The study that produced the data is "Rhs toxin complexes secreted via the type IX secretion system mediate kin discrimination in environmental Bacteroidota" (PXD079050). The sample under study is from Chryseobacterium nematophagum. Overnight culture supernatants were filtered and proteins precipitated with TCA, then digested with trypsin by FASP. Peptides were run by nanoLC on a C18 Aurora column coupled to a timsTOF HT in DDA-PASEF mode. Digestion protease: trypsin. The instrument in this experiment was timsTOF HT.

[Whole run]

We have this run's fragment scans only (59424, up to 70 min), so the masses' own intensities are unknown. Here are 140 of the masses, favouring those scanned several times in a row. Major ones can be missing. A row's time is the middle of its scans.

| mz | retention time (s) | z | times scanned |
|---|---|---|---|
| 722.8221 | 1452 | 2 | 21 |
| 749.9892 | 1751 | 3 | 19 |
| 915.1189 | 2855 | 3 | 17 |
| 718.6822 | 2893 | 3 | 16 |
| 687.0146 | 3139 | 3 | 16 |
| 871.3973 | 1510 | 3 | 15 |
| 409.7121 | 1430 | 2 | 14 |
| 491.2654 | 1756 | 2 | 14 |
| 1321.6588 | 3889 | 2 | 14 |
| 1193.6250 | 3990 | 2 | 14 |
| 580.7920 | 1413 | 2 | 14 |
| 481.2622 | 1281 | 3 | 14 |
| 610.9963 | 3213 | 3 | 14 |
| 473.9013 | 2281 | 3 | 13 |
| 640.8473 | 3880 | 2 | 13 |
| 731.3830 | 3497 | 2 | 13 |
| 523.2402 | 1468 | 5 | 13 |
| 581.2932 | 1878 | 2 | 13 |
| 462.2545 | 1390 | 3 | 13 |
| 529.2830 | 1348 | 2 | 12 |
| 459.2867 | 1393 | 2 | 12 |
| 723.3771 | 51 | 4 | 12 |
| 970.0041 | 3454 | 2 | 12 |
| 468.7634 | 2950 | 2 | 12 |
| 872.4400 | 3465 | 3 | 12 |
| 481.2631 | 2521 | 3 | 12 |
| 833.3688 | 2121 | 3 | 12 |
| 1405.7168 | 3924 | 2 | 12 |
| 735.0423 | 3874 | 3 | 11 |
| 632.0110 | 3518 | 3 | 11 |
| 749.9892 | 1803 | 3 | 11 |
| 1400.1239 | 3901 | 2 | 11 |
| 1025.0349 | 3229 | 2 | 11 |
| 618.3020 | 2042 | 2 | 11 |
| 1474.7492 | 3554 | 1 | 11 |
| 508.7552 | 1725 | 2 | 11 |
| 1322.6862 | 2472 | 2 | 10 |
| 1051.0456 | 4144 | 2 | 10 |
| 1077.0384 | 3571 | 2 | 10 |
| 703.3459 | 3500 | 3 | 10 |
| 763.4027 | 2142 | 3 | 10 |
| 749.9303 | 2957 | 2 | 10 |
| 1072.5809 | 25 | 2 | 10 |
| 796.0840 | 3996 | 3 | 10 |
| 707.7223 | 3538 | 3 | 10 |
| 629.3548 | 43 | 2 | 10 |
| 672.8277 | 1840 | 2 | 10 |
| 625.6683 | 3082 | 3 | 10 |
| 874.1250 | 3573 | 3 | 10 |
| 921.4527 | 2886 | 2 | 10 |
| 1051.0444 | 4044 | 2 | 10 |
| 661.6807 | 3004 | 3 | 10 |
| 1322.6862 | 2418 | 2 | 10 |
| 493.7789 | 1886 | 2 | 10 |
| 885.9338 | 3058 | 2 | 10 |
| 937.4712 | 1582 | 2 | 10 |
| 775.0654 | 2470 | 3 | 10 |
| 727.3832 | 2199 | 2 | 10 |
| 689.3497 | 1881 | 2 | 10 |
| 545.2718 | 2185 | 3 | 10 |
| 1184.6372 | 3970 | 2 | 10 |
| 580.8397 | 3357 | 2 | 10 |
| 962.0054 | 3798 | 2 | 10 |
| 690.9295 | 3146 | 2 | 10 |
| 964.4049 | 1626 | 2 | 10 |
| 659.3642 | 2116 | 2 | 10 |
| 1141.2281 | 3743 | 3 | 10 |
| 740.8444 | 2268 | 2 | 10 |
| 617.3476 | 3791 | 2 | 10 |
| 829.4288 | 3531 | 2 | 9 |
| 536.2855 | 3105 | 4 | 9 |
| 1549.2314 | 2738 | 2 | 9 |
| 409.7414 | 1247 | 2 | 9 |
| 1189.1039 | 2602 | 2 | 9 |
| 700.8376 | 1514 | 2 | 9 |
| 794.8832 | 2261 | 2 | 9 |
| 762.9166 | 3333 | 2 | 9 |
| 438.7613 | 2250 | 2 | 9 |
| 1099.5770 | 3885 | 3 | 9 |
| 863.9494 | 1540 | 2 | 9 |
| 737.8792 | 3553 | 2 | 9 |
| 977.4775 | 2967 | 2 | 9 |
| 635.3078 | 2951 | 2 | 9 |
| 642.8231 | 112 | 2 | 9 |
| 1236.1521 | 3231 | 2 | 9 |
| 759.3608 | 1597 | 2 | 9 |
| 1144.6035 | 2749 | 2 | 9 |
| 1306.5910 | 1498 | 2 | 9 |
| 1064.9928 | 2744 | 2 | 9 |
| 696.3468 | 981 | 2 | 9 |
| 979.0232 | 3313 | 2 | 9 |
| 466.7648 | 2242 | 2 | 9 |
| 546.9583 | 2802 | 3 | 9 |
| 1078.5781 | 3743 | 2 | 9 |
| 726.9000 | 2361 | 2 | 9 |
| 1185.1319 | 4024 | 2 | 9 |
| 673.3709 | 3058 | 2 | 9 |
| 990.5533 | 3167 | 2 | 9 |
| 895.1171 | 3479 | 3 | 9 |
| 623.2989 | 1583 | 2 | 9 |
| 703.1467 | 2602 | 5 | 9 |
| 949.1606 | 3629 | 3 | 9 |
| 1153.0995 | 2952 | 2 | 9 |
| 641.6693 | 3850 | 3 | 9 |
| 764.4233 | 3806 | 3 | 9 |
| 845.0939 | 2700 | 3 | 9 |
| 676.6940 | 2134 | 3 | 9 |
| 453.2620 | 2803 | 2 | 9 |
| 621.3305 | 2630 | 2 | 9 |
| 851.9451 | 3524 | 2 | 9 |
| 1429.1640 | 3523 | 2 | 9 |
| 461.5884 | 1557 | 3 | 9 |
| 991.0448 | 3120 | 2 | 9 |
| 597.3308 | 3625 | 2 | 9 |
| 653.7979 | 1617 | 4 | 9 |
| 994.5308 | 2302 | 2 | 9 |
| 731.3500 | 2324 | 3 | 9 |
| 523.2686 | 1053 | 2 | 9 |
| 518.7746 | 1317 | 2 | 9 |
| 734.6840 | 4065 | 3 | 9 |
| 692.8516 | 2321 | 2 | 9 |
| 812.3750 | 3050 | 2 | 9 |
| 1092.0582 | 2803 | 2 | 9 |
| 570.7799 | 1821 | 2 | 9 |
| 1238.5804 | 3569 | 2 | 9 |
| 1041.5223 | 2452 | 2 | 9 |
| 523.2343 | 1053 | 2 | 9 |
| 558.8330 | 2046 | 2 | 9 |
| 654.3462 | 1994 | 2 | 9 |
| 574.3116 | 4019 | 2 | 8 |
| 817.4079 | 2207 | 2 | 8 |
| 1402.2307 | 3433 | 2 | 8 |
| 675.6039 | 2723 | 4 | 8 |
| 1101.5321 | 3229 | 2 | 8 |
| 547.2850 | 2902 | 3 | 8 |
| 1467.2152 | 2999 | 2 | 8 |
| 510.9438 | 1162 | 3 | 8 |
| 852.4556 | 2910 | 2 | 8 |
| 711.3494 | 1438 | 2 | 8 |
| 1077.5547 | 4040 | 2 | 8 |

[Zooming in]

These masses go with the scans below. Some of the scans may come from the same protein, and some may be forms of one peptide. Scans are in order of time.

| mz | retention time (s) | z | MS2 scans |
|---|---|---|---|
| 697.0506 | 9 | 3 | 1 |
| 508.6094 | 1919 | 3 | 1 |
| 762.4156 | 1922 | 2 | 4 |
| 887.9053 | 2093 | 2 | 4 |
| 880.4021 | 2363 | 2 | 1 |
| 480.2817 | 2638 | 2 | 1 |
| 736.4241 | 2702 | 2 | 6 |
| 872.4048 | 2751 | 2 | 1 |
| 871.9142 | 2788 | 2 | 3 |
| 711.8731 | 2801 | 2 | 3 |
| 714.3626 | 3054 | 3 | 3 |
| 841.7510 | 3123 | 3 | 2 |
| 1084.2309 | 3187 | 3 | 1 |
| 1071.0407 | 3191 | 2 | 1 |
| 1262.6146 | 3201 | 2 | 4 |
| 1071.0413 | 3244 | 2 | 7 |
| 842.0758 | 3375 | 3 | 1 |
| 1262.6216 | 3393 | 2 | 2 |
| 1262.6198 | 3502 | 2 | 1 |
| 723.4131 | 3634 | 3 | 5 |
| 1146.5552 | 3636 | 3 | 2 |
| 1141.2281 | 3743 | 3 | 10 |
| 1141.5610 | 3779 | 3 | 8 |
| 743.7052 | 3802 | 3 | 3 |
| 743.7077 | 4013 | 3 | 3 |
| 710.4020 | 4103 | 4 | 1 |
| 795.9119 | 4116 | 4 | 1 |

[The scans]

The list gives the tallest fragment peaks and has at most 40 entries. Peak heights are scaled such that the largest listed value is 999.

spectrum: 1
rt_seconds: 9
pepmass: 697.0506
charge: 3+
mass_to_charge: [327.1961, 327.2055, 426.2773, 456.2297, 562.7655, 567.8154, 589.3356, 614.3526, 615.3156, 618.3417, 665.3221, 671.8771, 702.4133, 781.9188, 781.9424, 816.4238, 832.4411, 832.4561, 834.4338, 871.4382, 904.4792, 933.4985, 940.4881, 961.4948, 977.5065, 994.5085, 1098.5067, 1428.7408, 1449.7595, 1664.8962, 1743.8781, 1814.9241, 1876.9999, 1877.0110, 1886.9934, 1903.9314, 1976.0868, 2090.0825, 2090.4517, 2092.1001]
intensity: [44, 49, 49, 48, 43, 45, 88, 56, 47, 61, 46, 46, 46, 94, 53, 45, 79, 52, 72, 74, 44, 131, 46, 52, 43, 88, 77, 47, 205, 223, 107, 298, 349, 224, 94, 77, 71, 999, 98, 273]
Marked peaks: 567.8154 [y10 2+] | 1449.7595 [y13] | 781.9188 [y14 2+] | 832.4561 [y15 2+] | 1876.9999 [y17] | 1976.0868 [y18] | 327.2055 [b3] | 426.2773 [b4] | 618.3417 [y6-H2O]
Likeliest peptide: IVNVTLTVDEQLKFAEAAK
Confidence: 0.90
Protein: Malate dehydrogenase (D1631_07460, A0A3M7LBH1)

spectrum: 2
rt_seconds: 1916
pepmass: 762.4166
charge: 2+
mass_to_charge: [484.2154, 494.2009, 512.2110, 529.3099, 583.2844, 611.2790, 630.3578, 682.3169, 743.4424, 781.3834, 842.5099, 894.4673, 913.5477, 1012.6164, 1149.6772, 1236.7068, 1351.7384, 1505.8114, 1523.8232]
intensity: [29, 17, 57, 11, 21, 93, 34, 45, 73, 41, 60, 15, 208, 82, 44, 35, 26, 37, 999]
Marked peaks: 529.3099 [y5] | 630.3578 [y6] | 743.4424 [y7] | 842.5099 [y8] | 913.5477 [y9] | 1012.6164 [y10] | 1149.6772 [y11] | 1236.7068 [y12] | 1351.7384 [y13] | 512.2110 [b5] | 611.2790 [b6] | 682.3169 [b7] | 781.3834 [b8] | 894.4673 [b9] | 494.2009 [b5-H2O] | 484.2154 [a5] | 583.2844 [a6] | 1523.8232 [parent]
Likeliest peptide: TADSHVAVITSGIPR
Confidence: 0.99
Protein: Malate dehydrogenase (D1631_07460, A0A3M7LBH1)

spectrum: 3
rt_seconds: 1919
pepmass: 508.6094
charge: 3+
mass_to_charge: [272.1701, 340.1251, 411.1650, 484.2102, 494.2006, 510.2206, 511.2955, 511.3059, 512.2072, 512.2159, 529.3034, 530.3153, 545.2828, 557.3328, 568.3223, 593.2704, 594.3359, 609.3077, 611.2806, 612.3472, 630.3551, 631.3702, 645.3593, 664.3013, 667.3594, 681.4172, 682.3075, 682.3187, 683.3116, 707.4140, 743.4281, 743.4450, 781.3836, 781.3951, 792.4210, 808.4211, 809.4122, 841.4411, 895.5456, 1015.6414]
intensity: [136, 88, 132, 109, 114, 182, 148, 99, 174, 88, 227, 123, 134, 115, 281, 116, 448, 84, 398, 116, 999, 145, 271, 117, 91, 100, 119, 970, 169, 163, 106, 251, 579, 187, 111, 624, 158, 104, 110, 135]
The same neutral mass as scan 2, at another charge and at about the same time. Recurring here: scan 2's b5, b6, b7, b8, y5, y6 and y7.
Marked peaks: 272.1701 [y2] | 529.3034 [y5] | 630.3551 [y6] | 743.4450 [y7] | 512.2072 [b5] | 611.2806 [b6] | 682.3187 [b7] | 781.3836 [b8] | 511.2955 [y5-H2O] | 612.3472 [y6-H2O] | 895.5456 [y9-H2O] | 667.3594 [y13-H2O 2+] | 494.2006 [b5-H2O] | 593.2704 [b6-H2O] | 664.3013 [b7-H2O] | 340.1251 [int(DSH)] | 411.1650 [int(ADSH)]
Likeliest peptide: TADSHVAVITSGIPR
Confidence: 0.99
Protein: Malate dehydrogenase (D1631_07460, A0A3M7LBH1)

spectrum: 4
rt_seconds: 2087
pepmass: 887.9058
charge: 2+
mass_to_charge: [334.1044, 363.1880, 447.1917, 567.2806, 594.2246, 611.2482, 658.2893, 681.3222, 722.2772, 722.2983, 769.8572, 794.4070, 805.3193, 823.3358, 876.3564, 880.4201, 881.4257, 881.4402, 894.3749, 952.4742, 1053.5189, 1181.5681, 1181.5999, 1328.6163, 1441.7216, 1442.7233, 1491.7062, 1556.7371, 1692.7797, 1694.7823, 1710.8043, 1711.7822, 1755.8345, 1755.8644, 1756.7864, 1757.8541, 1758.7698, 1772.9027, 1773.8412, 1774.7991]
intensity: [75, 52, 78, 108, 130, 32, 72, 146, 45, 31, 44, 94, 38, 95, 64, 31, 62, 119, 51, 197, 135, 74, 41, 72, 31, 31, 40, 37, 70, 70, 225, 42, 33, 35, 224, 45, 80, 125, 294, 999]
Marked peaks: 363.1880 [y3] | 567.2806 [y5] | 681.3222 [y6] | 794.4070 [y7] | 881.4402 [y8] | 952.4742 [y9] | 1053.5189 [y10] | 1181.5681 [y11] | 1328.6163 [y12] | 1441.7216 [y13] | 1556.7371 [y14] | 334.1044 [b3] | 447.1917 [b4] | 594.2246 [b5] | 722.2772 [b6] | 823.3358 [b7] | 894.3749 [b8] | 769.8572 [y14-H2O 2+] | 658.2893 [b6-CH4SO] | 805.3193 [b7-H2O] | 876.3564 [b8-H2O] | 1774.7991 [parent] | 1442.7233 [y13 isotope]
Likeliest peptide: AM(ox)DLM(ox)QTASLNGFDTK
Confidence: 0.99
Protein: Malate dehydrogenase (D1631_07460, A0A3M7LBH1)

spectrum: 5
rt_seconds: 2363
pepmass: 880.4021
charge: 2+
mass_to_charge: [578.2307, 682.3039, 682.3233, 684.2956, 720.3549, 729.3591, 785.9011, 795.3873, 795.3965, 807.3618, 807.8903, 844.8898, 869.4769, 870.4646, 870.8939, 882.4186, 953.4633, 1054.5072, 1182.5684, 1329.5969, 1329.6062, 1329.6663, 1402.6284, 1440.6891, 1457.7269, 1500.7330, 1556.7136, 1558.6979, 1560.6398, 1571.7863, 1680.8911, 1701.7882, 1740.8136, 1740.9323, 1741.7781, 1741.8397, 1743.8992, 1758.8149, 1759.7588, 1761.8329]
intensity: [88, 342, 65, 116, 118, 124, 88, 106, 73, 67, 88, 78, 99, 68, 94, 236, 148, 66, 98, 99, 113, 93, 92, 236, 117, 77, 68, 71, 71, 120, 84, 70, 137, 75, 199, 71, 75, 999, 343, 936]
Marked peaks: 682.3039 [y6] | 795.3873 [y7] | 882.4186 [y8] | 953.4633 [y9] | 1054.5072 [y10] | 1182.5684 [y11] | 1329.5969 [y12] | 578.2307 [b5]
Likeliest peptide: AMDLM(ox)QTASLN(deam)GFDTK
Confidence: 0.90
Protein: Malate dehydrogenase (D1631_07460, A0A3M7LBH1)

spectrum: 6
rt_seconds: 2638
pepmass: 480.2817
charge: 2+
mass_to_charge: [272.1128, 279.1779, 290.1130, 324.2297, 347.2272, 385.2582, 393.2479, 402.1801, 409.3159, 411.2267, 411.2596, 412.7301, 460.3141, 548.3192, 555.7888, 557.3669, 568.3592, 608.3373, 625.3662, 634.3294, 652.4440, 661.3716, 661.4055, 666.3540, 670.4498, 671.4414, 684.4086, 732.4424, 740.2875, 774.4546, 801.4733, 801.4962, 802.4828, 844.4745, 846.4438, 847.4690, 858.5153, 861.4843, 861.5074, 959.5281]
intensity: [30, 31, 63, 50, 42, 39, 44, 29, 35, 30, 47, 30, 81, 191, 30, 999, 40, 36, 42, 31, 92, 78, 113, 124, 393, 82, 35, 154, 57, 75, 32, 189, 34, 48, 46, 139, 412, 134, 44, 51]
Marked peaks: 347.2272 [y3] | 460.3141 [y4] | 557.3669 [y5] | 670.4498 [y6] | 801.4962 [y7] | 858.5153 [y8] | 290.1130 [b3] | 652.4440 [y6-H2O] | 324.2297 [int(LPL)] | 411.2596 [int(PLLS)]
Likeliest peptide: TGMLPLLSK
Confidence: 0.99
Protein: Malate dehydrogenase (D1631_07460, A0A3M7LBH1)

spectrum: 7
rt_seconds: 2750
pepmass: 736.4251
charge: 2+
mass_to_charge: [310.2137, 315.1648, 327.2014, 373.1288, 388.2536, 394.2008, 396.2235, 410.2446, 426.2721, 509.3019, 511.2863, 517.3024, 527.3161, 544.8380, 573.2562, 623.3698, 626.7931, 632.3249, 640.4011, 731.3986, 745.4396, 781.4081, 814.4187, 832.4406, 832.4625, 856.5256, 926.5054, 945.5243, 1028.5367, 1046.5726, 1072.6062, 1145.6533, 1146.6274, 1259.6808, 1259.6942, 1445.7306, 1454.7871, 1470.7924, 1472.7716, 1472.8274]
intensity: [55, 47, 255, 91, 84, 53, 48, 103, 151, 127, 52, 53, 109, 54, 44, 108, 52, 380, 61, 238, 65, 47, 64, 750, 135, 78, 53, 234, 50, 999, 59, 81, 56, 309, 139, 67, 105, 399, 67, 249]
Relative to scan 1, the neutral mass is about 617.29 Da lighter. The peaks in common include that scan's b3 and b4. Shifted by that mass: scan 1's y17 to 1259.6808 (y11 here).
Marked peaks: 388.2536 [y3] | 517.3024 [y4] | 632.3249 [y5] | 731.3986 [y6] | 832.4406 [y7] | 945.5243 [y8] | 1046.5726 [y9] | 1145.6533 [y10] | 1259.6808 [y11] | 327.2014 [b3] | 426.2721 [b4] | 527.3161 [b5] | 640.4011 [b6] | 814.4187 [y7-H2O] | 509.3019 [b5-H2O] | 623.3698 [b6-NH3] | 315.1648 [int(NVT)]
Likeliest peptide: IVNVTLTVDEQLK
Confidence: 0.99
Protein: Malate dehydrogenase (D1631_07460, A0A3M7LBH1)

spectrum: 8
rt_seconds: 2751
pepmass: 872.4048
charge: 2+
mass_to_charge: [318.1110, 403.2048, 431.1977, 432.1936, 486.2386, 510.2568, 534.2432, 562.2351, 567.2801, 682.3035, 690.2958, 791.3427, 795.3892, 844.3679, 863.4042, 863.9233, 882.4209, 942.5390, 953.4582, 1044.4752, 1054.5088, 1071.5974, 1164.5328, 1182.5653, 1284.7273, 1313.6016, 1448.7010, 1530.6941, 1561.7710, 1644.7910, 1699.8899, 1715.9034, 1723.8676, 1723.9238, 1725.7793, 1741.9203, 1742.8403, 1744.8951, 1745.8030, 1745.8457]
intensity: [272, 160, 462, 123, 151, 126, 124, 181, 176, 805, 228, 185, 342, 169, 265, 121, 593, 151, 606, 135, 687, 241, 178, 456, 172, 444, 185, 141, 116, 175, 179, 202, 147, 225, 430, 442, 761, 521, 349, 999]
Against scan 5, this peptide measures about 15.99 Da lighter. Recurring here: that scan's y6, y7, y8, y9, y10 and y11. Moved by the same mass: scan 5's b5 to 562.2351, y12 to 1313.6016.
Marked peaks: 510.2568 [y4] | 567.2801 [y5] | 682.3035 [y6] | 795.3892 [y7] | 882.4209 [y8] | 953.4582 [y9] | 1054.5088 [y10] | 1182.5653 [y11] | 1313.6016 [y12] | 318.1110 [b3] | 431.1977 [b4] | 562.2351 [b5] | 690.2958 [b6] | 791.3427 [b7] | 844.3679 [b8-H2O] | 1044.4752 [b10-H2O] | 403.2048 [a4] | 534.2432 [a5] | 863.4042 [parent-H2O 2+] | 432.1936 [int(MQTA)]
Likeliest peptide: AMDLMQTASLN(deam)GFDTK
Confidence: 0.99
Protein: Malate dehydrogenase (D1631_07460, A0A3M7LBH1)

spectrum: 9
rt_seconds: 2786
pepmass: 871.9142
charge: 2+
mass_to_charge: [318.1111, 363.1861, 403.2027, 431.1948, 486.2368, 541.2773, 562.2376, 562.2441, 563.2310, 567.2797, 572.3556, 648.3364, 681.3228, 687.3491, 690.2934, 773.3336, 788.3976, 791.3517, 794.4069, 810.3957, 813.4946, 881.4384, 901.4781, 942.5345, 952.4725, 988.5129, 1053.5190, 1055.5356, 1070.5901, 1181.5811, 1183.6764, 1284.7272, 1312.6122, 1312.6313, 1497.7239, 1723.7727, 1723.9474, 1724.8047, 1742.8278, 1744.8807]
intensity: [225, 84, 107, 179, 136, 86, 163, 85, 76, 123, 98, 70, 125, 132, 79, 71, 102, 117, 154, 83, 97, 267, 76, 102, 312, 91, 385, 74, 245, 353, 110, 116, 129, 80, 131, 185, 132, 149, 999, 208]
Against scan 8, the neutral mass is about 0.98 Da lighter. Recurring here: that scan's b3, b4, b5, b6, b7 and y5. Shifted by that mass: scan 8's y6 to 681.3228, y7 to 794.4069, y8 to 881.4384, y9 to 952.4725, y10 to 1053.5190.
Marked peaks: 363.1861 [y3] | 567.2797 [y5] | 681.3228 [y6] | 794.4069 [y7] | 881.4384 [y8] | 952.4725 [y9] | 1053.5190 [y10] | 1181.5811 [y11] | 1312.6122 [y12] | 318.1111 [b3] | 431.1948 [b4] | 562.2376 [b5] | 690.2934 [b6] | 791.3517 [b7] | 773.3336 [b7-H2O] | 403.2027 [a4]
Likeliest peptide: AMDLMQTASLNGFDTK
Confidence: 0.99
Protein: Malate dehydrogenase (D1631_07460, A0A3M7LBH1)
Probably mixed in: TQNLTIQEQLNIGIR, charge 2, m/z 870.98; its peaks: 572.3556 [y5] | 813.4946 [y7] | 942.5345 [y8] | 1070.5901 [y9] | 1183.6764 [y10] | 1284.7272 [y11]

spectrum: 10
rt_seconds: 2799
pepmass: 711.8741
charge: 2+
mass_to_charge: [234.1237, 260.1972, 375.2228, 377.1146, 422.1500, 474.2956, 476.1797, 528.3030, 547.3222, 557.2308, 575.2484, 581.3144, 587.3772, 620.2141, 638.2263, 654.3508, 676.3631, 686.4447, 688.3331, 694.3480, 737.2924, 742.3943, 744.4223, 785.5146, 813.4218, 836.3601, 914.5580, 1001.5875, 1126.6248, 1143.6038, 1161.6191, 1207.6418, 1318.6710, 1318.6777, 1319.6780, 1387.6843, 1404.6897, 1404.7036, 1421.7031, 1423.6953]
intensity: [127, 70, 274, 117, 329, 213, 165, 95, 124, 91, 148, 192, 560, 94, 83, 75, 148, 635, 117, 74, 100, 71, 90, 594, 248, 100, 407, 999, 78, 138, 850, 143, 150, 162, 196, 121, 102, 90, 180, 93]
Marked peaks: 260.1972 [y2] | 375.2228 [y3] | 474.2956 [y4] | 587.3772 [y5] | 686.4447 [y6] | 785.5146 [y7] | 914.5580 [y8] | 1001.5875 [y9] | 1161.6191 [y10] | 581.3144 [y10 2+] | 422.1500 [b3] | 638.2263 [b5] | 737.2924 [b6] | 836.3601 [b7] | 1143.6038 [y10-H2O] | 620.2141 [b5-H2O] | 234.1237 [a2] | 377.1146 [int(C(cam)SE)] | 476.1797 [int(C(cam)SEV)]
Likeliest peptide: NFC(cam)SEVVLVDIK
Confidence: 0.99
Protein: Malate dehydrogenase (D1631_07460, A0A3M7LBH1)

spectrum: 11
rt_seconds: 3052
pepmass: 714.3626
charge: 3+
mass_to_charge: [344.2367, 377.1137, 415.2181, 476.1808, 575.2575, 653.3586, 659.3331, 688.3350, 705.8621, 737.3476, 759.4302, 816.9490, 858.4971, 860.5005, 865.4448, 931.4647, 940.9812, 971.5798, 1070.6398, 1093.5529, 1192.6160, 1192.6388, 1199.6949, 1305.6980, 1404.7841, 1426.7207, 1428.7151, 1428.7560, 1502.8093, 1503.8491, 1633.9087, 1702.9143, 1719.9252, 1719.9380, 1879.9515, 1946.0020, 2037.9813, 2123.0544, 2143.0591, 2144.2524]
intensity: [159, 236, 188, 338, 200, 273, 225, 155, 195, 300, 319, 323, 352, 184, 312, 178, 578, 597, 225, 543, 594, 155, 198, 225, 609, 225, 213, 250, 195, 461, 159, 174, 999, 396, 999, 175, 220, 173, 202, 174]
Compared with scan 10, this peptide measures about 718.33 Da heavier. Shifted by that mass: scan 10's y3 to 1093.5529 (y10 here), y4 to 1192.6160 (y11 here), y5 to 1305.6980 (y12 here), y6 to 1404.7841 (y13 here), y7 to 1503.8491 (y14 here).
Marked peaks: 737.3476 [y7] | 865.4448 [y8] | 1093.5529 [y10] | 1192.6160 [y11] | 1305.6980 [y12] | 653.3586 [y12 2+] | 1404.7841 [y13] | 1503.8491 [y14] | 816.9490 [y15 2+] | 1719.9252 [y16] | 1879.9515 [y17] | 377.1137 [int(C(cam)SE)] | 415.2181 [int(SEVV)] | 476.1808 [int(C(cam)SEV)]
Likeliest peptide: NFC(cam)SEVVLVDIKEGFAEGK
Confidence: 0.99
Protein: Malate dehydrogenase (D1631_07460, A0A3M7LBH1)

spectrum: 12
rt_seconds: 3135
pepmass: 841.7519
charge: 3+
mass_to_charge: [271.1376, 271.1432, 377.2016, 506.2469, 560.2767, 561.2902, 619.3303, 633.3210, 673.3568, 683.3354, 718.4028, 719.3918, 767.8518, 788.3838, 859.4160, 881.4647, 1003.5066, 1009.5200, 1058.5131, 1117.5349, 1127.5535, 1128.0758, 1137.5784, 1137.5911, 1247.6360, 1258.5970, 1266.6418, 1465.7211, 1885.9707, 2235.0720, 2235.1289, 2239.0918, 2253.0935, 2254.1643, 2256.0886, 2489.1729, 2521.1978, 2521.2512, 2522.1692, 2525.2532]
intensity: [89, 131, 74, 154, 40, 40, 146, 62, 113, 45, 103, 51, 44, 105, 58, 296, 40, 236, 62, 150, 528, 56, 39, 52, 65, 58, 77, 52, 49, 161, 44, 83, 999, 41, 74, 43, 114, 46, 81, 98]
Marked peaks: 377.2016 [y3] | 506.2469 [y4] | 619.3303 [y5] | 718.4028 [y6] | 881.4647 [y7] | 1009.5200 [y8] | 1137.5784 [y9] | 633.3210 [y10 2+] | 1465.7211 [y12] | 2253.0935 [y19] | 271.1376 [b3] | 683.3354 [b7] | 1058.5131 [b10] | 1258.5970 [b12] | 1247.6360 [y10-H2O] | 2235.0720 [y19-H2O] | 673.3568 [int(PVTDFL)]
Likeliest peptide: NGVPVTDFLDAEQQQYVIEETK
Confidence: 0.99
Protein: Malate dehydrogenase (D1631_07460, A0A3M7LBH1)

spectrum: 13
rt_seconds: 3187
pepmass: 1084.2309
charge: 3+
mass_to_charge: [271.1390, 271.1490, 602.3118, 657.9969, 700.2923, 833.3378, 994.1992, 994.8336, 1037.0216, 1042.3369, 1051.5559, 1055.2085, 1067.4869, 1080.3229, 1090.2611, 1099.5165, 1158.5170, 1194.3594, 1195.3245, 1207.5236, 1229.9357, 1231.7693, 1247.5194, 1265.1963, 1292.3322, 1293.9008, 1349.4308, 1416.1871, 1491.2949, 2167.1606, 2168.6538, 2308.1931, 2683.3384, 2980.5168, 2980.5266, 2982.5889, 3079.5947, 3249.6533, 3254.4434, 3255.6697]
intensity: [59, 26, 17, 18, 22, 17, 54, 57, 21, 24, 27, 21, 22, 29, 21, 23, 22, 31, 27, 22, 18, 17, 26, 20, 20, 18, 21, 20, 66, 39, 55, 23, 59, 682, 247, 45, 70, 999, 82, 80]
Marked peaks: 2308.1931 [y21] | 2683.3384 [y24] | 2980.5168 [y27] | 3079.5947 [y28] | 271.1390 [b3]
Likeliest peptide: NGVPVTDFLDAEQQQYVIEETKVGGATLTK
Confidence: 0.60
Protein: Malate dehydrogenase (D1631_07460, A0A3M7LBH1), if the peptide is right

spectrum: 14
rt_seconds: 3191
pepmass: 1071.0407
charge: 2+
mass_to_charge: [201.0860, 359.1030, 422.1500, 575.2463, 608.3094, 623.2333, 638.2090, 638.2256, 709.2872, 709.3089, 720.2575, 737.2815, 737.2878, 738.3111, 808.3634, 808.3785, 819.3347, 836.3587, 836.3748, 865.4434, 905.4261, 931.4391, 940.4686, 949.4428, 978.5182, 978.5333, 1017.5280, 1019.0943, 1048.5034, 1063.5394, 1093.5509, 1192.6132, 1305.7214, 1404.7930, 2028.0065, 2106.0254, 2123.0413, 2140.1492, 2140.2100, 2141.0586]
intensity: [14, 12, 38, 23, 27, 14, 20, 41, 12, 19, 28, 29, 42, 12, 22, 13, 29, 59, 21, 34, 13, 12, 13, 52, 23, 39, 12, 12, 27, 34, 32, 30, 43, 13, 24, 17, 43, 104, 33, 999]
The same neutral mass as scan 11, in a different charge state, but 2 min later. Shared peaks include that scan's y8, y10, y11, y12 and y13.
Marked peaks: 608.3094 [y6] | 865.4434 [y8] | 978.5182 [y9] | 1093.5509 [y10] | 1192.6132 [y11] | 1305.7214 [y12] | 1404.7930 [y13] | 940.4686 [y17 2+] | 422.1500 [b3] | 638.2256 [b5] | 737.2878 [b6] | 836.3587 [b7] | 949.4428 [b8] | 1048.5034 [b9] | 720.2575 [b6-NH3] | 819.3347 [b7-NH3] | 931.4391 [b8-H2O] | 808.3634 [a7] | 2141.0586 [parent]
Likeliest peptide: NFC(cam)SEVVLVDIKEGFAEGK
Confidence: 0.99
Protein: Malate dehydrogenase (D1631_07460, A0A3M7LBH1)

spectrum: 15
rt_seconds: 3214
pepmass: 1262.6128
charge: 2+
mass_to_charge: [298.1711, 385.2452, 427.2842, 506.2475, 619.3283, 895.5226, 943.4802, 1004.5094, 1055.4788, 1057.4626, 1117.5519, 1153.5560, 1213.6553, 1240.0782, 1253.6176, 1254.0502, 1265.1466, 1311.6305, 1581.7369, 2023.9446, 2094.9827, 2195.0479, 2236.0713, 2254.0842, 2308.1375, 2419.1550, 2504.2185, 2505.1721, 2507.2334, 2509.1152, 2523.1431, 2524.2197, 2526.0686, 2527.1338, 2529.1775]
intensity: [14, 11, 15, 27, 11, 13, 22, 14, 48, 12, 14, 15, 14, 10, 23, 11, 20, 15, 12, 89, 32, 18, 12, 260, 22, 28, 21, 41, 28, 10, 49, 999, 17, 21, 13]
Marked peaks: 506.2475 [y4] | 619.3283 [y5] | 1581.7369 [y13] | 2254.0842 [y19] | 943.4802 [b9] | 2236.0713 [y19-H2O] | 1253.6176 [parent-H2O 2+] | 2524.2197 [parent]
Likeliest peptide: NGVPVTDFLDAEQQ(deam)QYVIEETK
Confidence: 0.20
Also possible: NGVPVTDFLDAEQ(deam)QQYVIEETK, 0.20; NGVPVTDFLDAEQQQ(deam)YVIEETK, 0.20
Same sequence; the site is what is uncertain.
Protein: Malate dehydrogenase (D1631_07460, A0A3M7LBH1), if the peptide is right

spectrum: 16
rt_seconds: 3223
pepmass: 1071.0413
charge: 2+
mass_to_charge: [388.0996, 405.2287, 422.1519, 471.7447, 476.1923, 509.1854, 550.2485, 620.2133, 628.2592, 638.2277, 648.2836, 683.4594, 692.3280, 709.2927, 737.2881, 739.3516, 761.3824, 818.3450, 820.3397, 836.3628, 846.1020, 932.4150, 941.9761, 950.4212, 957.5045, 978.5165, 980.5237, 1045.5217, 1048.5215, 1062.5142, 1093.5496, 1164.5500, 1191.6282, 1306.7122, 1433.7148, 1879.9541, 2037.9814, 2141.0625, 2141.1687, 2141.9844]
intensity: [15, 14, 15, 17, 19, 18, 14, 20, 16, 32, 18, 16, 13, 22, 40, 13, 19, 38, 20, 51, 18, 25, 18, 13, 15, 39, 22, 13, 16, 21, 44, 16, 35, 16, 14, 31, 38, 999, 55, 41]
The same precursor as scan 14. Recurring here: scan 14's b3, b5, b6, b7, b9, y9 and y10.
Marked peaks: 978.5165 [y9] | 1093.5496 [y10] | 1879.9541 [y17] | 422.1519 [b3] | 509.1854 [b4] | 638.2277 [b5] | 737.2881 [b6] | 836.3628 [b7] | 1048.5215 [b9] | 620.2133 [b5-H2O] | 818.3450 [b7-H2O] | 932.4150 [b8-NH3] | 1062.5142 [parent-NH3 2+] | 2141.0625 [parent]
Likeliest peptide: NFC(cam)SEVVLVDIKEGFAEGK
Confidence: 0.90
Protein: Malate dehydrogenase (D1631_07460, A0A3M7LBH1)

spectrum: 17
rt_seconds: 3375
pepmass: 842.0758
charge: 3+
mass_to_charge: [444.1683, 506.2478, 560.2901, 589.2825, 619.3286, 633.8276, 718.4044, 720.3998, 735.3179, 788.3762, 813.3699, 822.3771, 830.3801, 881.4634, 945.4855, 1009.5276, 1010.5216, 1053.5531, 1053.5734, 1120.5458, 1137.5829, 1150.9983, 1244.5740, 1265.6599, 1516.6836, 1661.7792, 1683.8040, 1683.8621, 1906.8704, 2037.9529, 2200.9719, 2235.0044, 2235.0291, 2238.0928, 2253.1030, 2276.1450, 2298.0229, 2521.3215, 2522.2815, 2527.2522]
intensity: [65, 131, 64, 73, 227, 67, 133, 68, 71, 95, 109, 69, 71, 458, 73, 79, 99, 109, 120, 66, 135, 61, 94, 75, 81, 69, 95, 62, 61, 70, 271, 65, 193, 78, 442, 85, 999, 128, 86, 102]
Relative to scan 12, this peptide measures about 0.97 Da heavier. Recurring here: that scan's y4, y5, y6, y7, y8, y9 and y19.
Marked peaks: 506.2478 [y4] | 619.3286 [y5] | 718.4044 [y6] | 881.4634 [y7] | 1009.5276 [y8] | 1137.5829 [y9] | 1265.6599 [y10] | 2253.1030 [y19] | 1120.5458 [y9-NH3] | 560.2901 [y9-H2O 2+] | 813.3699 [b8-H2O]
Likeliest peptide: N(deam)GVPVTDFLDAEQQQYVIEETK
Confidence: 0.70
Protein: Malate dehydrogenase (D1631_07460, A0A3M7LBH1), if the peptide is right

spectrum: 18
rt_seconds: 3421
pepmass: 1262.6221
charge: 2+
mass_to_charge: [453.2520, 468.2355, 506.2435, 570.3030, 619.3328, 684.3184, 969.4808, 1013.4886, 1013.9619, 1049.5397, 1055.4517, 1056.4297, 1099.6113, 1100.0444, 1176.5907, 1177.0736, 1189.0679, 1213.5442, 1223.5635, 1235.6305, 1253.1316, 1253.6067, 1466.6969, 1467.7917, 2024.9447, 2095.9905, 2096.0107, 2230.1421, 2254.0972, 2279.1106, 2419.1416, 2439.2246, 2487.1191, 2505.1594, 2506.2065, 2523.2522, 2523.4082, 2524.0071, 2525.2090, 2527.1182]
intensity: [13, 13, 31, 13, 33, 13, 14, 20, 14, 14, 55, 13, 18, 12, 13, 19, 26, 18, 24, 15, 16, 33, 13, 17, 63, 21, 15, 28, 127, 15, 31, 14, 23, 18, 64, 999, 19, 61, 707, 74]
Marked peaks: 506.2435 [y4] | 619.3328 [y5] | 1466.6969 [y12] | 2254.0972 [y19] | 1177.0736 [y20 2+] | 1253.6067 [parent-H2O 2+]
Likeliest peptide: NGVPVTDFLDAEQQ(deam)QYVIEETK
Confidence: 0.20
Also possible: NGVPVTDFLDAEQ(deam)QQYVIEETK, 0.20; NGVPVTDFLDAEQQQ(deam)YVIEETK, 0.15
Same sequence; the site is what is uncertain.
Protein: Malate dehydrogenase (D1631_07460, A0A3M7LBH1), if the peptide is right

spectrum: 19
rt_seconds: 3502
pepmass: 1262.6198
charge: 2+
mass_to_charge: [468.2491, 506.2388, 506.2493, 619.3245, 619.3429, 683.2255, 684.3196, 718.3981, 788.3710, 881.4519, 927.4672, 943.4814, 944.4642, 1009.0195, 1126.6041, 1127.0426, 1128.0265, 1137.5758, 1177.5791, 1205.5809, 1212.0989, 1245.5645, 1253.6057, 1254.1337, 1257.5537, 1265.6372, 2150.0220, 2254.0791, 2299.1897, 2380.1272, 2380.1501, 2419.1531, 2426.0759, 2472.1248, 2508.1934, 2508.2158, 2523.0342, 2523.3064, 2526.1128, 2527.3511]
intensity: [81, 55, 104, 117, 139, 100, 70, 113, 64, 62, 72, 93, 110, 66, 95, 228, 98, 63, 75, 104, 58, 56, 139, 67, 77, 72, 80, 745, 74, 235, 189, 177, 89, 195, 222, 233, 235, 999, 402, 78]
Relative to scan 12, the neutral mass is about 0.99 Da heavier. Shared peaks include scan 12's y4, y5, y6, y7 and y9. Moved by the same mass: scan 12's b7 to 684.3196.
Marked peaks: 506.2493 [y4] | 619.3245 [y5] | 718.3981 [y6] | 881.4519 [y7] | 1137.5758 [y9] | 1265.6372 [y10] | 1127.0426 [y19 2+] | 468.2491 [b5] | 684.3196 [b7] | 944.4642 [b9] | 1253.6057 [parent-H2O 2+]
Likeliest peptide: N(deam)GVPVTDFLDAEQQQYVIEETK
Confidence: 0.55
Protein: Malate dehydrogenase (D1631_07460, A0A3M7LBH1), if the peptide is right

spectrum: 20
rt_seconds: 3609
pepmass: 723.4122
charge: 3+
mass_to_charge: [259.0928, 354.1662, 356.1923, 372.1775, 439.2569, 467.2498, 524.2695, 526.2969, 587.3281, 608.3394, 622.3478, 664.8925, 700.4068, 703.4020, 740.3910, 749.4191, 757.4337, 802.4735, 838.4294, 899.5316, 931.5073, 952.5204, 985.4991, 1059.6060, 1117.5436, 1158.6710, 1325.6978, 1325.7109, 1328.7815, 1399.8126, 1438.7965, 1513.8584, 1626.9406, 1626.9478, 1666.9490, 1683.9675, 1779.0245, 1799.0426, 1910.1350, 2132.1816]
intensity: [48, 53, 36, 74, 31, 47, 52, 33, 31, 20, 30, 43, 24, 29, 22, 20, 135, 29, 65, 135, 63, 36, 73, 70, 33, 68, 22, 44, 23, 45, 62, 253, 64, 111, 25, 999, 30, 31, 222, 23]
Marked peaks: 703.4020 [y6] | 802.4735 [y7] | 931.5073 [y8] | 1059.6060 [y9] | 1158.6710 [y10] | 1328.7815 [y12] | 664.8925 [y12 2+] | 1399.8126 [y13] | 700.4068 [y13 2+] | 1513.8584 [y14] | 757.4337 [y14 2+] | 1626.9406 [y15] | 1683.9675 [y16] | 1910.1350 [y18] | 259.0928 [b2] | 372.1775 [b3] | 1666.9490 [y16-NH3] | 1779.0245 [y17-H2O] | 354.1662 [b3-H2O] | 467.2498 [b4-H2O] | 524.2695 [b5-H2O] | 356.1923 [int(GINA)]
Likeliest peptide: EELIGINAGIVKEVTENLVK
Confidence: 0.99
Protein: Malate dehydrogenase (D1631_07460, A0A3M7LBH1)

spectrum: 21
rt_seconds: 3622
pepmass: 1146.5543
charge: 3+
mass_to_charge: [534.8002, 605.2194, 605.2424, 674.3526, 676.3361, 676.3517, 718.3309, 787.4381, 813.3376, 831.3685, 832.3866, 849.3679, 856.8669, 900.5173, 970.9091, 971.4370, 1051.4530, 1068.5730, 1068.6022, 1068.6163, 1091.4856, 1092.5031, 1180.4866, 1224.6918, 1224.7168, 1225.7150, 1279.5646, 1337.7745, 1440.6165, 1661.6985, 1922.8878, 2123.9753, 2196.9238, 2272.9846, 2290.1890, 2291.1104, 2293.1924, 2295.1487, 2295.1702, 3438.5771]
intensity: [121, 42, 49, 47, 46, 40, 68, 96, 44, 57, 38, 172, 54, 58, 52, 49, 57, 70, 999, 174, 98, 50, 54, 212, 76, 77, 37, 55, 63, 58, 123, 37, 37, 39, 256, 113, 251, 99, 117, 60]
Marked peaks: 674.3526 [y7] | 787.4381 [y8] | 900.5173 [y9] | 1068.6022 [y11] | 534.8002 [y11 2+] | 1224.6918 [y13] | 1337.7745 [y14] | 605.2424 [b5] | 718.3309 [b6] | 849.3679 [b7] | 1091.4856 [b9] | 1440.6165 [b12] | 831.3685 [b7-H2O] | 2196.9238 [b19-NH3]
Likeliest peptide: M(ox)IPC(cam)SLMLEGEYGQSDIC(cam)LGVPAIIGANGVEK
Confidence: 0.90
Protein: Malate dehydrogenase (D1631_07460, A0A3M7LBH1)

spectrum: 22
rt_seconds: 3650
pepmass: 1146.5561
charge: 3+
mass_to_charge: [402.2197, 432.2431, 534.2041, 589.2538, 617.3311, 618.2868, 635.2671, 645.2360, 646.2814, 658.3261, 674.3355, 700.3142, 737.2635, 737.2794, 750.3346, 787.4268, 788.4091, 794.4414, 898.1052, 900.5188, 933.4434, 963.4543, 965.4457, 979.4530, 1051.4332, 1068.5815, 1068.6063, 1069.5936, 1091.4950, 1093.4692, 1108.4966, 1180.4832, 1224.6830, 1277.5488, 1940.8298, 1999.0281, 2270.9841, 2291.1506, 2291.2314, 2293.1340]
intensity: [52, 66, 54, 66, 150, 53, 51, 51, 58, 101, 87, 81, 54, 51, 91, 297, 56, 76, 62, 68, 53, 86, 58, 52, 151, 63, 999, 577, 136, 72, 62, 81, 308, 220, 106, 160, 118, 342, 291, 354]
The same precursor as scan 21 and at about the same time. The peaks in common include that scan's b9, y8, y9, y11 and y13.
Marked peaks: 432.2431 [y4] | 617.3311 [y6] | 674.3355 [y7] | 787.4268 [y8] | 900.5188 [y9] | 1068.6063 [y11] | 1224.6830 [y13] | 1091.4950 [b9] | 1277.5488 [b11] | 1940.8298 [b17] | 2270.9841 [b20] | 700.3142 [b6-H2O]
Likeliest peptide: M(ox)IPC(cam)SLMLEGEYGQSDIC(cam)LGVPAIIGANGVEK
Confidence: 0.70
Also possible: MIPC(cam)SLM(ox)LEGEYGQSDIC(cam)LGVPAIIGANGVEK, 0.20
Same sequence; the site is what is uncertain.
Protein: Malate dehydrogenase (D1631_07460, A0A3M7LBH1)

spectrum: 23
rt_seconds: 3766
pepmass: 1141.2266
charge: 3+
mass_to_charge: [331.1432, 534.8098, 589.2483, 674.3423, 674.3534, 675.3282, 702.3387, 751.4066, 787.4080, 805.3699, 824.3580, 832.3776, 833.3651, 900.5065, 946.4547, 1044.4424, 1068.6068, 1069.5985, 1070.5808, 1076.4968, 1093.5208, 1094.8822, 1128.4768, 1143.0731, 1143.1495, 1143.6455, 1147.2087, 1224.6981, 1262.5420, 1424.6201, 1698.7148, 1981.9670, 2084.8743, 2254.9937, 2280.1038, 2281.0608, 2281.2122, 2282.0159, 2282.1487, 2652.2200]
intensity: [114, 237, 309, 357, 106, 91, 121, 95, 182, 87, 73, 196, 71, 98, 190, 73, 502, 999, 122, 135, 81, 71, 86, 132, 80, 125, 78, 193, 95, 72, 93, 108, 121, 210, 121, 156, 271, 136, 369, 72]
Relative to scan 21, the neutral mass is about 15.98 Da lighter. Shared peaks include that scan's y7, y9, y11, y11 2+ and y13. Shifted by that mass: that scan's b5 to 589.2483, b6 to 702.3387, b12 to 1424.6201.
Marked peaks: 674.3423 [y7] | 900.5065 [y9] | 1068.6068 [y11] | 534.8098 [y11 2+] | 1224.6981 [y13] | 589.2483 [b5] | 702.3387 [b6] | 833.3651 [b7] | 946.4547 [b8] | 1424.6201 [b12] | 2084.8743 [b18] | 2254.9937 [b20] | 331.1432 [int(C(cam)LG)]
Likeliest peptide: MIPC(cam)SLMLEGEYGQSDIC(cam)LGVPAIIGANGVEK
Confidence: 0.90
Protein: Malate dehydrogenase (D1631_07460, A0A3M7LBH1)

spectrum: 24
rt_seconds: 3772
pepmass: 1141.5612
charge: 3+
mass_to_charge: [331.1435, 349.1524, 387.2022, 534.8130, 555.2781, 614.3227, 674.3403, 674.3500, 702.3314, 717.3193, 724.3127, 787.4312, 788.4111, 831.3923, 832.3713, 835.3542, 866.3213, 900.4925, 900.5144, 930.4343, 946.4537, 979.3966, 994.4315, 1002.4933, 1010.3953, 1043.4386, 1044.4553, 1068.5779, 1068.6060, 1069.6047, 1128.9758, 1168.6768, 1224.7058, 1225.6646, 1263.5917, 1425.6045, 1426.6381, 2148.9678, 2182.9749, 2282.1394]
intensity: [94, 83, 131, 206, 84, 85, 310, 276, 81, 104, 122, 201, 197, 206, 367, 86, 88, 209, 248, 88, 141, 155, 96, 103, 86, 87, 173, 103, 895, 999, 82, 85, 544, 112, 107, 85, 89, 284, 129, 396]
Marked peaks: 674.3500 [y7] | 787.4312 [y8] | 900.5144 [y9] | 1068.6060 [y11] | 534.8130 [y11 2+] | 1224.7058 [y13] | 702.3314 [b6] | 946.4537 [b8] | 674.3403 [a6] | 331.1435 [int(C(cam)LG)] | 349.1524 [int(YGQ)] | 1069.6047 [y11 isotope]
Likeliest peptide: MIPC(cam)SLMLEGEYGQSDIC(cam)LGVPAIIGANGVEK via the M+1 peak
Confidence: 0.55
Protein: Malate dehydrogenase (D1631_07460, A0A3M7LBH1), if the peptide is right

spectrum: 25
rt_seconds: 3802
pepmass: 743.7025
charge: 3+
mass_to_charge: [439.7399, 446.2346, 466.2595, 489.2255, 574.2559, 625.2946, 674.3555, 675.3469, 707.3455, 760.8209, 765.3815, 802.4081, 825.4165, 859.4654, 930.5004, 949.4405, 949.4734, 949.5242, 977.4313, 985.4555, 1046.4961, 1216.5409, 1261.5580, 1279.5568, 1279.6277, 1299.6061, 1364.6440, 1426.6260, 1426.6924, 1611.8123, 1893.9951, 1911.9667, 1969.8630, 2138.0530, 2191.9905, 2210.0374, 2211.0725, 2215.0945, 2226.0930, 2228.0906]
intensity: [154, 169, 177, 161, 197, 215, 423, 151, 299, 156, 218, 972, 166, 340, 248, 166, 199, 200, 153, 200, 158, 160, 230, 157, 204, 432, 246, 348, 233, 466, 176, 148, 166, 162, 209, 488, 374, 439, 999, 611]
Marked peaks: 825.4165 [y7] | 985.4555 [y8] | 1299.6061 [y12] | 859.4654 [b9] | 930.5004 [b10]
Likeliest peptide: M(ox)KVTVVGAGAVGASC(cam)AEYIAMK
Confidence: 0.60
Protein: Malate dehydrogenase (D1631_07460, A0A3M7LBH1), if the peptide is right

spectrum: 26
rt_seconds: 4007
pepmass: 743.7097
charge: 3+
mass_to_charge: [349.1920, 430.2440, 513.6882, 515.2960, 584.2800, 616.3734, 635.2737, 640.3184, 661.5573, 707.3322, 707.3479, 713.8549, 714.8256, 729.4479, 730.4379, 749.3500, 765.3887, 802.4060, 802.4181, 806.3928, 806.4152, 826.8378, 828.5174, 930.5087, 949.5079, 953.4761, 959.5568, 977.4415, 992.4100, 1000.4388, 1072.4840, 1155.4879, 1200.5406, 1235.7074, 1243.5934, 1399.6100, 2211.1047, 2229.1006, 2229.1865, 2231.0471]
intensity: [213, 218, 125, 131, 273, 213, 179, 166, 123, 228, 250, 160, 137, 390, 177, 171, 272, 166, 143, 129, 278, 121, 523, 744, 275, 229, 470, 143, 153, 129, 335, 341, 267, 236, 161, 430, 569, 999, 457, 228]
Marked peaks: 349.1920 [y3] | 1072.4840 [y9] | 1200.5406 [y11] | 430.2440 [b9 2+] | 930.5087 [b10] | 515.2960 [b11 2+]
Likeliest peptide: M(ox)KVTVVGAGAVGASC(cam)AEYIAMK
Confidence: 0.60
Protein: Malate dehydrogenase (D1631_07460, A0A3M7LBH1), if the peptide is right
Probably mixed in: QSHGLELIASENFVSENVMK, charge 3, m/z 744.70; its peaks: 765.3887 [b7] | 806.4152 [y7] | 949.5079 [b9] | 953.4761 [y8]

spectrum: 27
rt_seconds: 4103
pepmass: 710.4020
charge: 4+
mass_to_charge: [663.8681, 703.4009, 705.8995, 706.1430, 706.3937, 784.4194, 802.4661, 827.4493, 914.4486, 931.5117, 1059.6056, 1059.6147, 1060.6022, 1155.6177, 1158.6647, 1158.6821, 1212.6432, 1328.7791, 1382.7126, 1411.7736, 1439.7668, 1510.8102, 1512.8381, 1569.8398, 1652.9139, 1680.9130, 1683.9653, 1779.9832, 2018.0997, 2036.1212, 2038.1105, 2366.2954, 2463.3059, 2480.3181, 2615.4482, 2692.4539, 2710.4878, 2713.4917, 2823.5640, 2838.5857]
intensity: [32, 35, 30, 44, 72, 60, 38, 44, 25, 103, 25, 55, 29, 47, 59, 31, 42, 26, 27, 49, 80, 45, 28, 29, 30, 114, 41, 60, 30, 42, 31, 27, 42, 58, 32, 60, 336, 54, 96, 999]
Against scan 20, the neutral mass is about 670.36 Da heavier. Recurring here: that scan's y6, y7, y8, y9, y10, y12 and y16.
Marked peaks: 703.4009 [y6] | 802.4661 [y7] | 931.5117 [y8] | 1059.6056 [y9] | 1158.6647 [y10] | 1328.7791 [y12] | 1683.9653 [y16] | 2710.4878 [y25] | 1155.6177 [b10] | 1212.6432 [b11] | 1439.7668 [b13] | 1510.8102 [b14] | 784.4194 [b15 2+] | 1680.9130 [b16] | 1779.9832 [b17] | 2366.2954 [b22] | 2480.3181 [b23] | 827.4493 [b23 3+] | 2692.4539 [b25] | 2463.3059 [b23-NH3] | 1411.7736 [a13] | 1652.9139 [a16] | 705.8995 [parent-H2O 4+] | 706.1430 [parent-NH3 4+] | 2838.5857 [parent] | 706.3937 [parent-NH3 4+ isotope] | 1060.6022 [y9 isotope]
Likeliest peptide: KPGMTREELIGINAGIVKEVTENLVK
Confidence: 0.99
Protein: Malate dehydrogenase (D1631_07460, A0A3M7LBH1)

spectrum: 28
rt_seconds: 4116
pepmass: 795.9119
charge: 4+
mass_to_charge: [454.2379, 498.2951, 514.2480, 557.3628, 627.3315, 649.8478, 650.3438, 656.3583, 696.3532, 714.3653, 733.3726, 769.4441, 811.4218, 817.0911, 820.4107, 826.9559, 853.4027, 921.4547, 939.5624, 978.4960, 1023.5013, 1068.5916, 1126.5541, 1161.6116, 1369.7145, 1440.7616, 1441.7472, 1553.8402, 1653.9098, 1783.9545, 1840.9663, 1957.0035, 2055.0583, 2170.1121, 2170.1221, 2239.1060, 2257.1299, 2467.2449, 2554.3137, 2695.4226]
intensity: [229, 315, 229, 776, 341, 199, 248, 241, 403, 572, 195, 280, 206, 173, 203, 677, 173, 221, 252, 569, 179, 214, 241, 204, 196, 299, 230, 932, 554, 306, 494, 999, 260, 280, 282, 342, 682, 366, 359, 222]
Marked peaks: 557.3628 [y5] | 1161.6116 [y11] | 649.8478 [y12 2+] | 1369.7145 [y13] | 1440.7616 [y14] | 1553.8402 [y15] | 826.9559 [y16 2+] | 1783.9545 [y17] | 1840.9663 [y18] | 978.4960 [y19 2+] | 2055.0583 [y20] | 2170.1121 [y21] | 2257.1299 [y22] | 2467.2449 [y24] | 2554.3137 [y25] | 498.2951 [b5] | 627.3315 [b6] | 714.3653 [b7] | 811.4218 [b8] | 1126.5541 [b11] | 2239.1060 [y22-H2O] | 696.3532 [b7-H2O] | 650.3438 [y12 2+ isotope]
Likeliest peptide: LAEALESPISDVDGMVIAAHSDTGMLPLLSK
Confidence: 0.99
Protein: Malate dehydrogenase (D1631_07460, A0A3M7LBH1)

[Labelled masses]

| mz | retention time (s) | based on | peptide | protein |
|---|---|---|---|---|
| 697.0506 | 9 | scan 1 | IVNVTLTVDEQLKFAEAAK | Malate dehydrogenase (A0A3M7LBH1) |
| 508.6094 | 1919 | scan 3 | TADSHVAVITSGIPR | Malate dehydrogenase (A0A3M7LBH1) |
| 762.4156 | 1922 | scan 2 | TADSHVAVITSGIPR | Malate dehydrogenase (A0A3M7LBH1) |
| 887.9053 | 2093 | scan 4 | AM(ox)DLM(ox)QTASLNGFDTK | Malate dehydrogenase (A0A3M7LBH1) |
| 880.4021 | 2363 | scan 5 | AMDLM(ox)QTASLN(deam)GFDTK | Malate dehydrogenase (A0A3M7LBH1) |
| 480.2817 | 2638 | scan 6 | TGMLPLLSK | Malate dehydrogenase (A0A3M7LBH1) |
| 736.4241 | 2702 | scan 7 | IVNVTLTVDEQLK | Malate dehydrogenase (A0A3M7LBH1) |
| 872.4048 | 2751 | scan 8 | AMDLMQTASLN(deam)GFDTK | Malate dehydrogenase (A0A3M7LBH1) |
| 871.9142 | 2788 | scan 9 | AMDLMQTASLNGFDTK | Malate dehydrogenase (A0A3M7LBH1) |
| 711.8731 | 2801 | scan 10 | NFC(cam)SEVVLVDIK | Malate dehydrogenase (A0A3M7LBH1) |
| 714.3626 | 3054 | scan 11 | NFC(cam)SEVVLVDIKEGFAEGK | Malate dehydrogenase (A0A3M7LBH1) |
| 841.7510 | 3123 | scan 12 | NGVPVTDFLDAEQQQYVIEETK | Malate dehydrogenase (A0A3M7LBH1) |
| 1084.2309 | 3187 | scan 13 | NGVPVTDFLDAEQQQYVIEETKVGGATLTK (uncertain) | Malate dehydrogenase (A0A3M7LBH1), if the peptide is right |
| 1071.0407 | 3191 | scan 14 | NFC(cam)SEVVLVDIKEGFAEGK | Malate dehydrogenase (A0A3M7LBH1) |
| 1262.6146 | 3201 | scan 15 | NGVPVTDFLDAEQQ(deam)QYVIEETK (only a guess) | Malate dehydrogenase (A0A3M7LBH1), if the peptide is right |
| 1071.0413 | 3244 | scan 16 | NFC(cam)SEVVLVDIKEGFAEGK | Malate dehydrogenase (A0A3M7LBH1) |
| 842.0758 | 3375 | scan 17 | N(deam)GVPVTDFLDAEQQQYVIEETK (uncertain) | Malate dehydrogenase (A0A3M7LBH1), if the peptide is right |
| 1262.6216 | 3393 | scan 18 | NGVPVTDFLDAEQQ(deam)QYVIEETK (only a guess) | Malate dehydrogenase (A0A3M7LBH1), if the peptide is right |
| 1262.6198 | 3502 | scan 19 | N(deam)GVPVTDFLDAEQQQYVIEETK (uncertain) | Malate dehydrogenase (A0A3M7LBH1), if the peptide is right |
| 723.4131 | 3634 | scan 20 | EELIGINAGIVKEVTENLVK | Malate dehydrogenase (A0A3M7LBH1) |
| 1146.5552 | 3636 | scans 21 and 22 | M(ox)IPC(cam)SLMLEGEYGQSDIC(cam)LGVPAIIGANGVEK | Malate dehydrogenase (A0A3M7LBH1) |
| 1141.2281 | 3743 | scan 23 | MIPC(cam)SLMLEGEYGQSDIC(cam)LGVPAIIGANGVEK | Malate dehydrogenase (A0A3M7LBH1) |
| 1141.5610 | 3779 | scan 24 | MIPC(cam)SLMLEGEYGQSDIC(cam)LGVPAIIGANGVEK via the M+1 peak (uncertain) | Malate dehydrogenase (A0A3M7LBH1), if the peptide is right |
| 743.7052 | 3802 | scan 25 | M(ox)KVTVVGAGAVGASC(cam)AEYIAMK (uncertain) | Malate dehydrogenase (A0A3M7LBH1), if the peptide is right |
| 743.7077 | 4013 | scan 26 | M(ox)KVTVVGAGAVGASC(cam)AEYIAMK (uncertain) | Malate dehydrogenase (A0A3M7LBH1), if the peptide is right |
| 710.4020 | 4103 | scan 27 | KPGMTREELIGINAGIVKEVTENLVK | Malate dehydrogenase (A0A3M7LBH1) |
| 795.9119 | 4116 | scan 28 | LAEALESPISDVDGMVIAAHSDTGMLPLLSK | Malate dehydrogenase (A0A3M7LBH1) |

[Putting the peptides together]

- Scans 1, 2, 3, 4, 5, 6, 7, 8, 9, 10, 11, 12, 14, 16, 20, 21, 22, 23, 27 and 28: 12 peptides of Malate dehydrogenase (D1631_07460, A0A3M7LBH1). These scans cover residues 23-57, 68-108, 156-186, 190-211 and 247-297 of its 308 residues. Scans 13, 15, 17, 18, 19, 24, 25 and 26 may belong here too.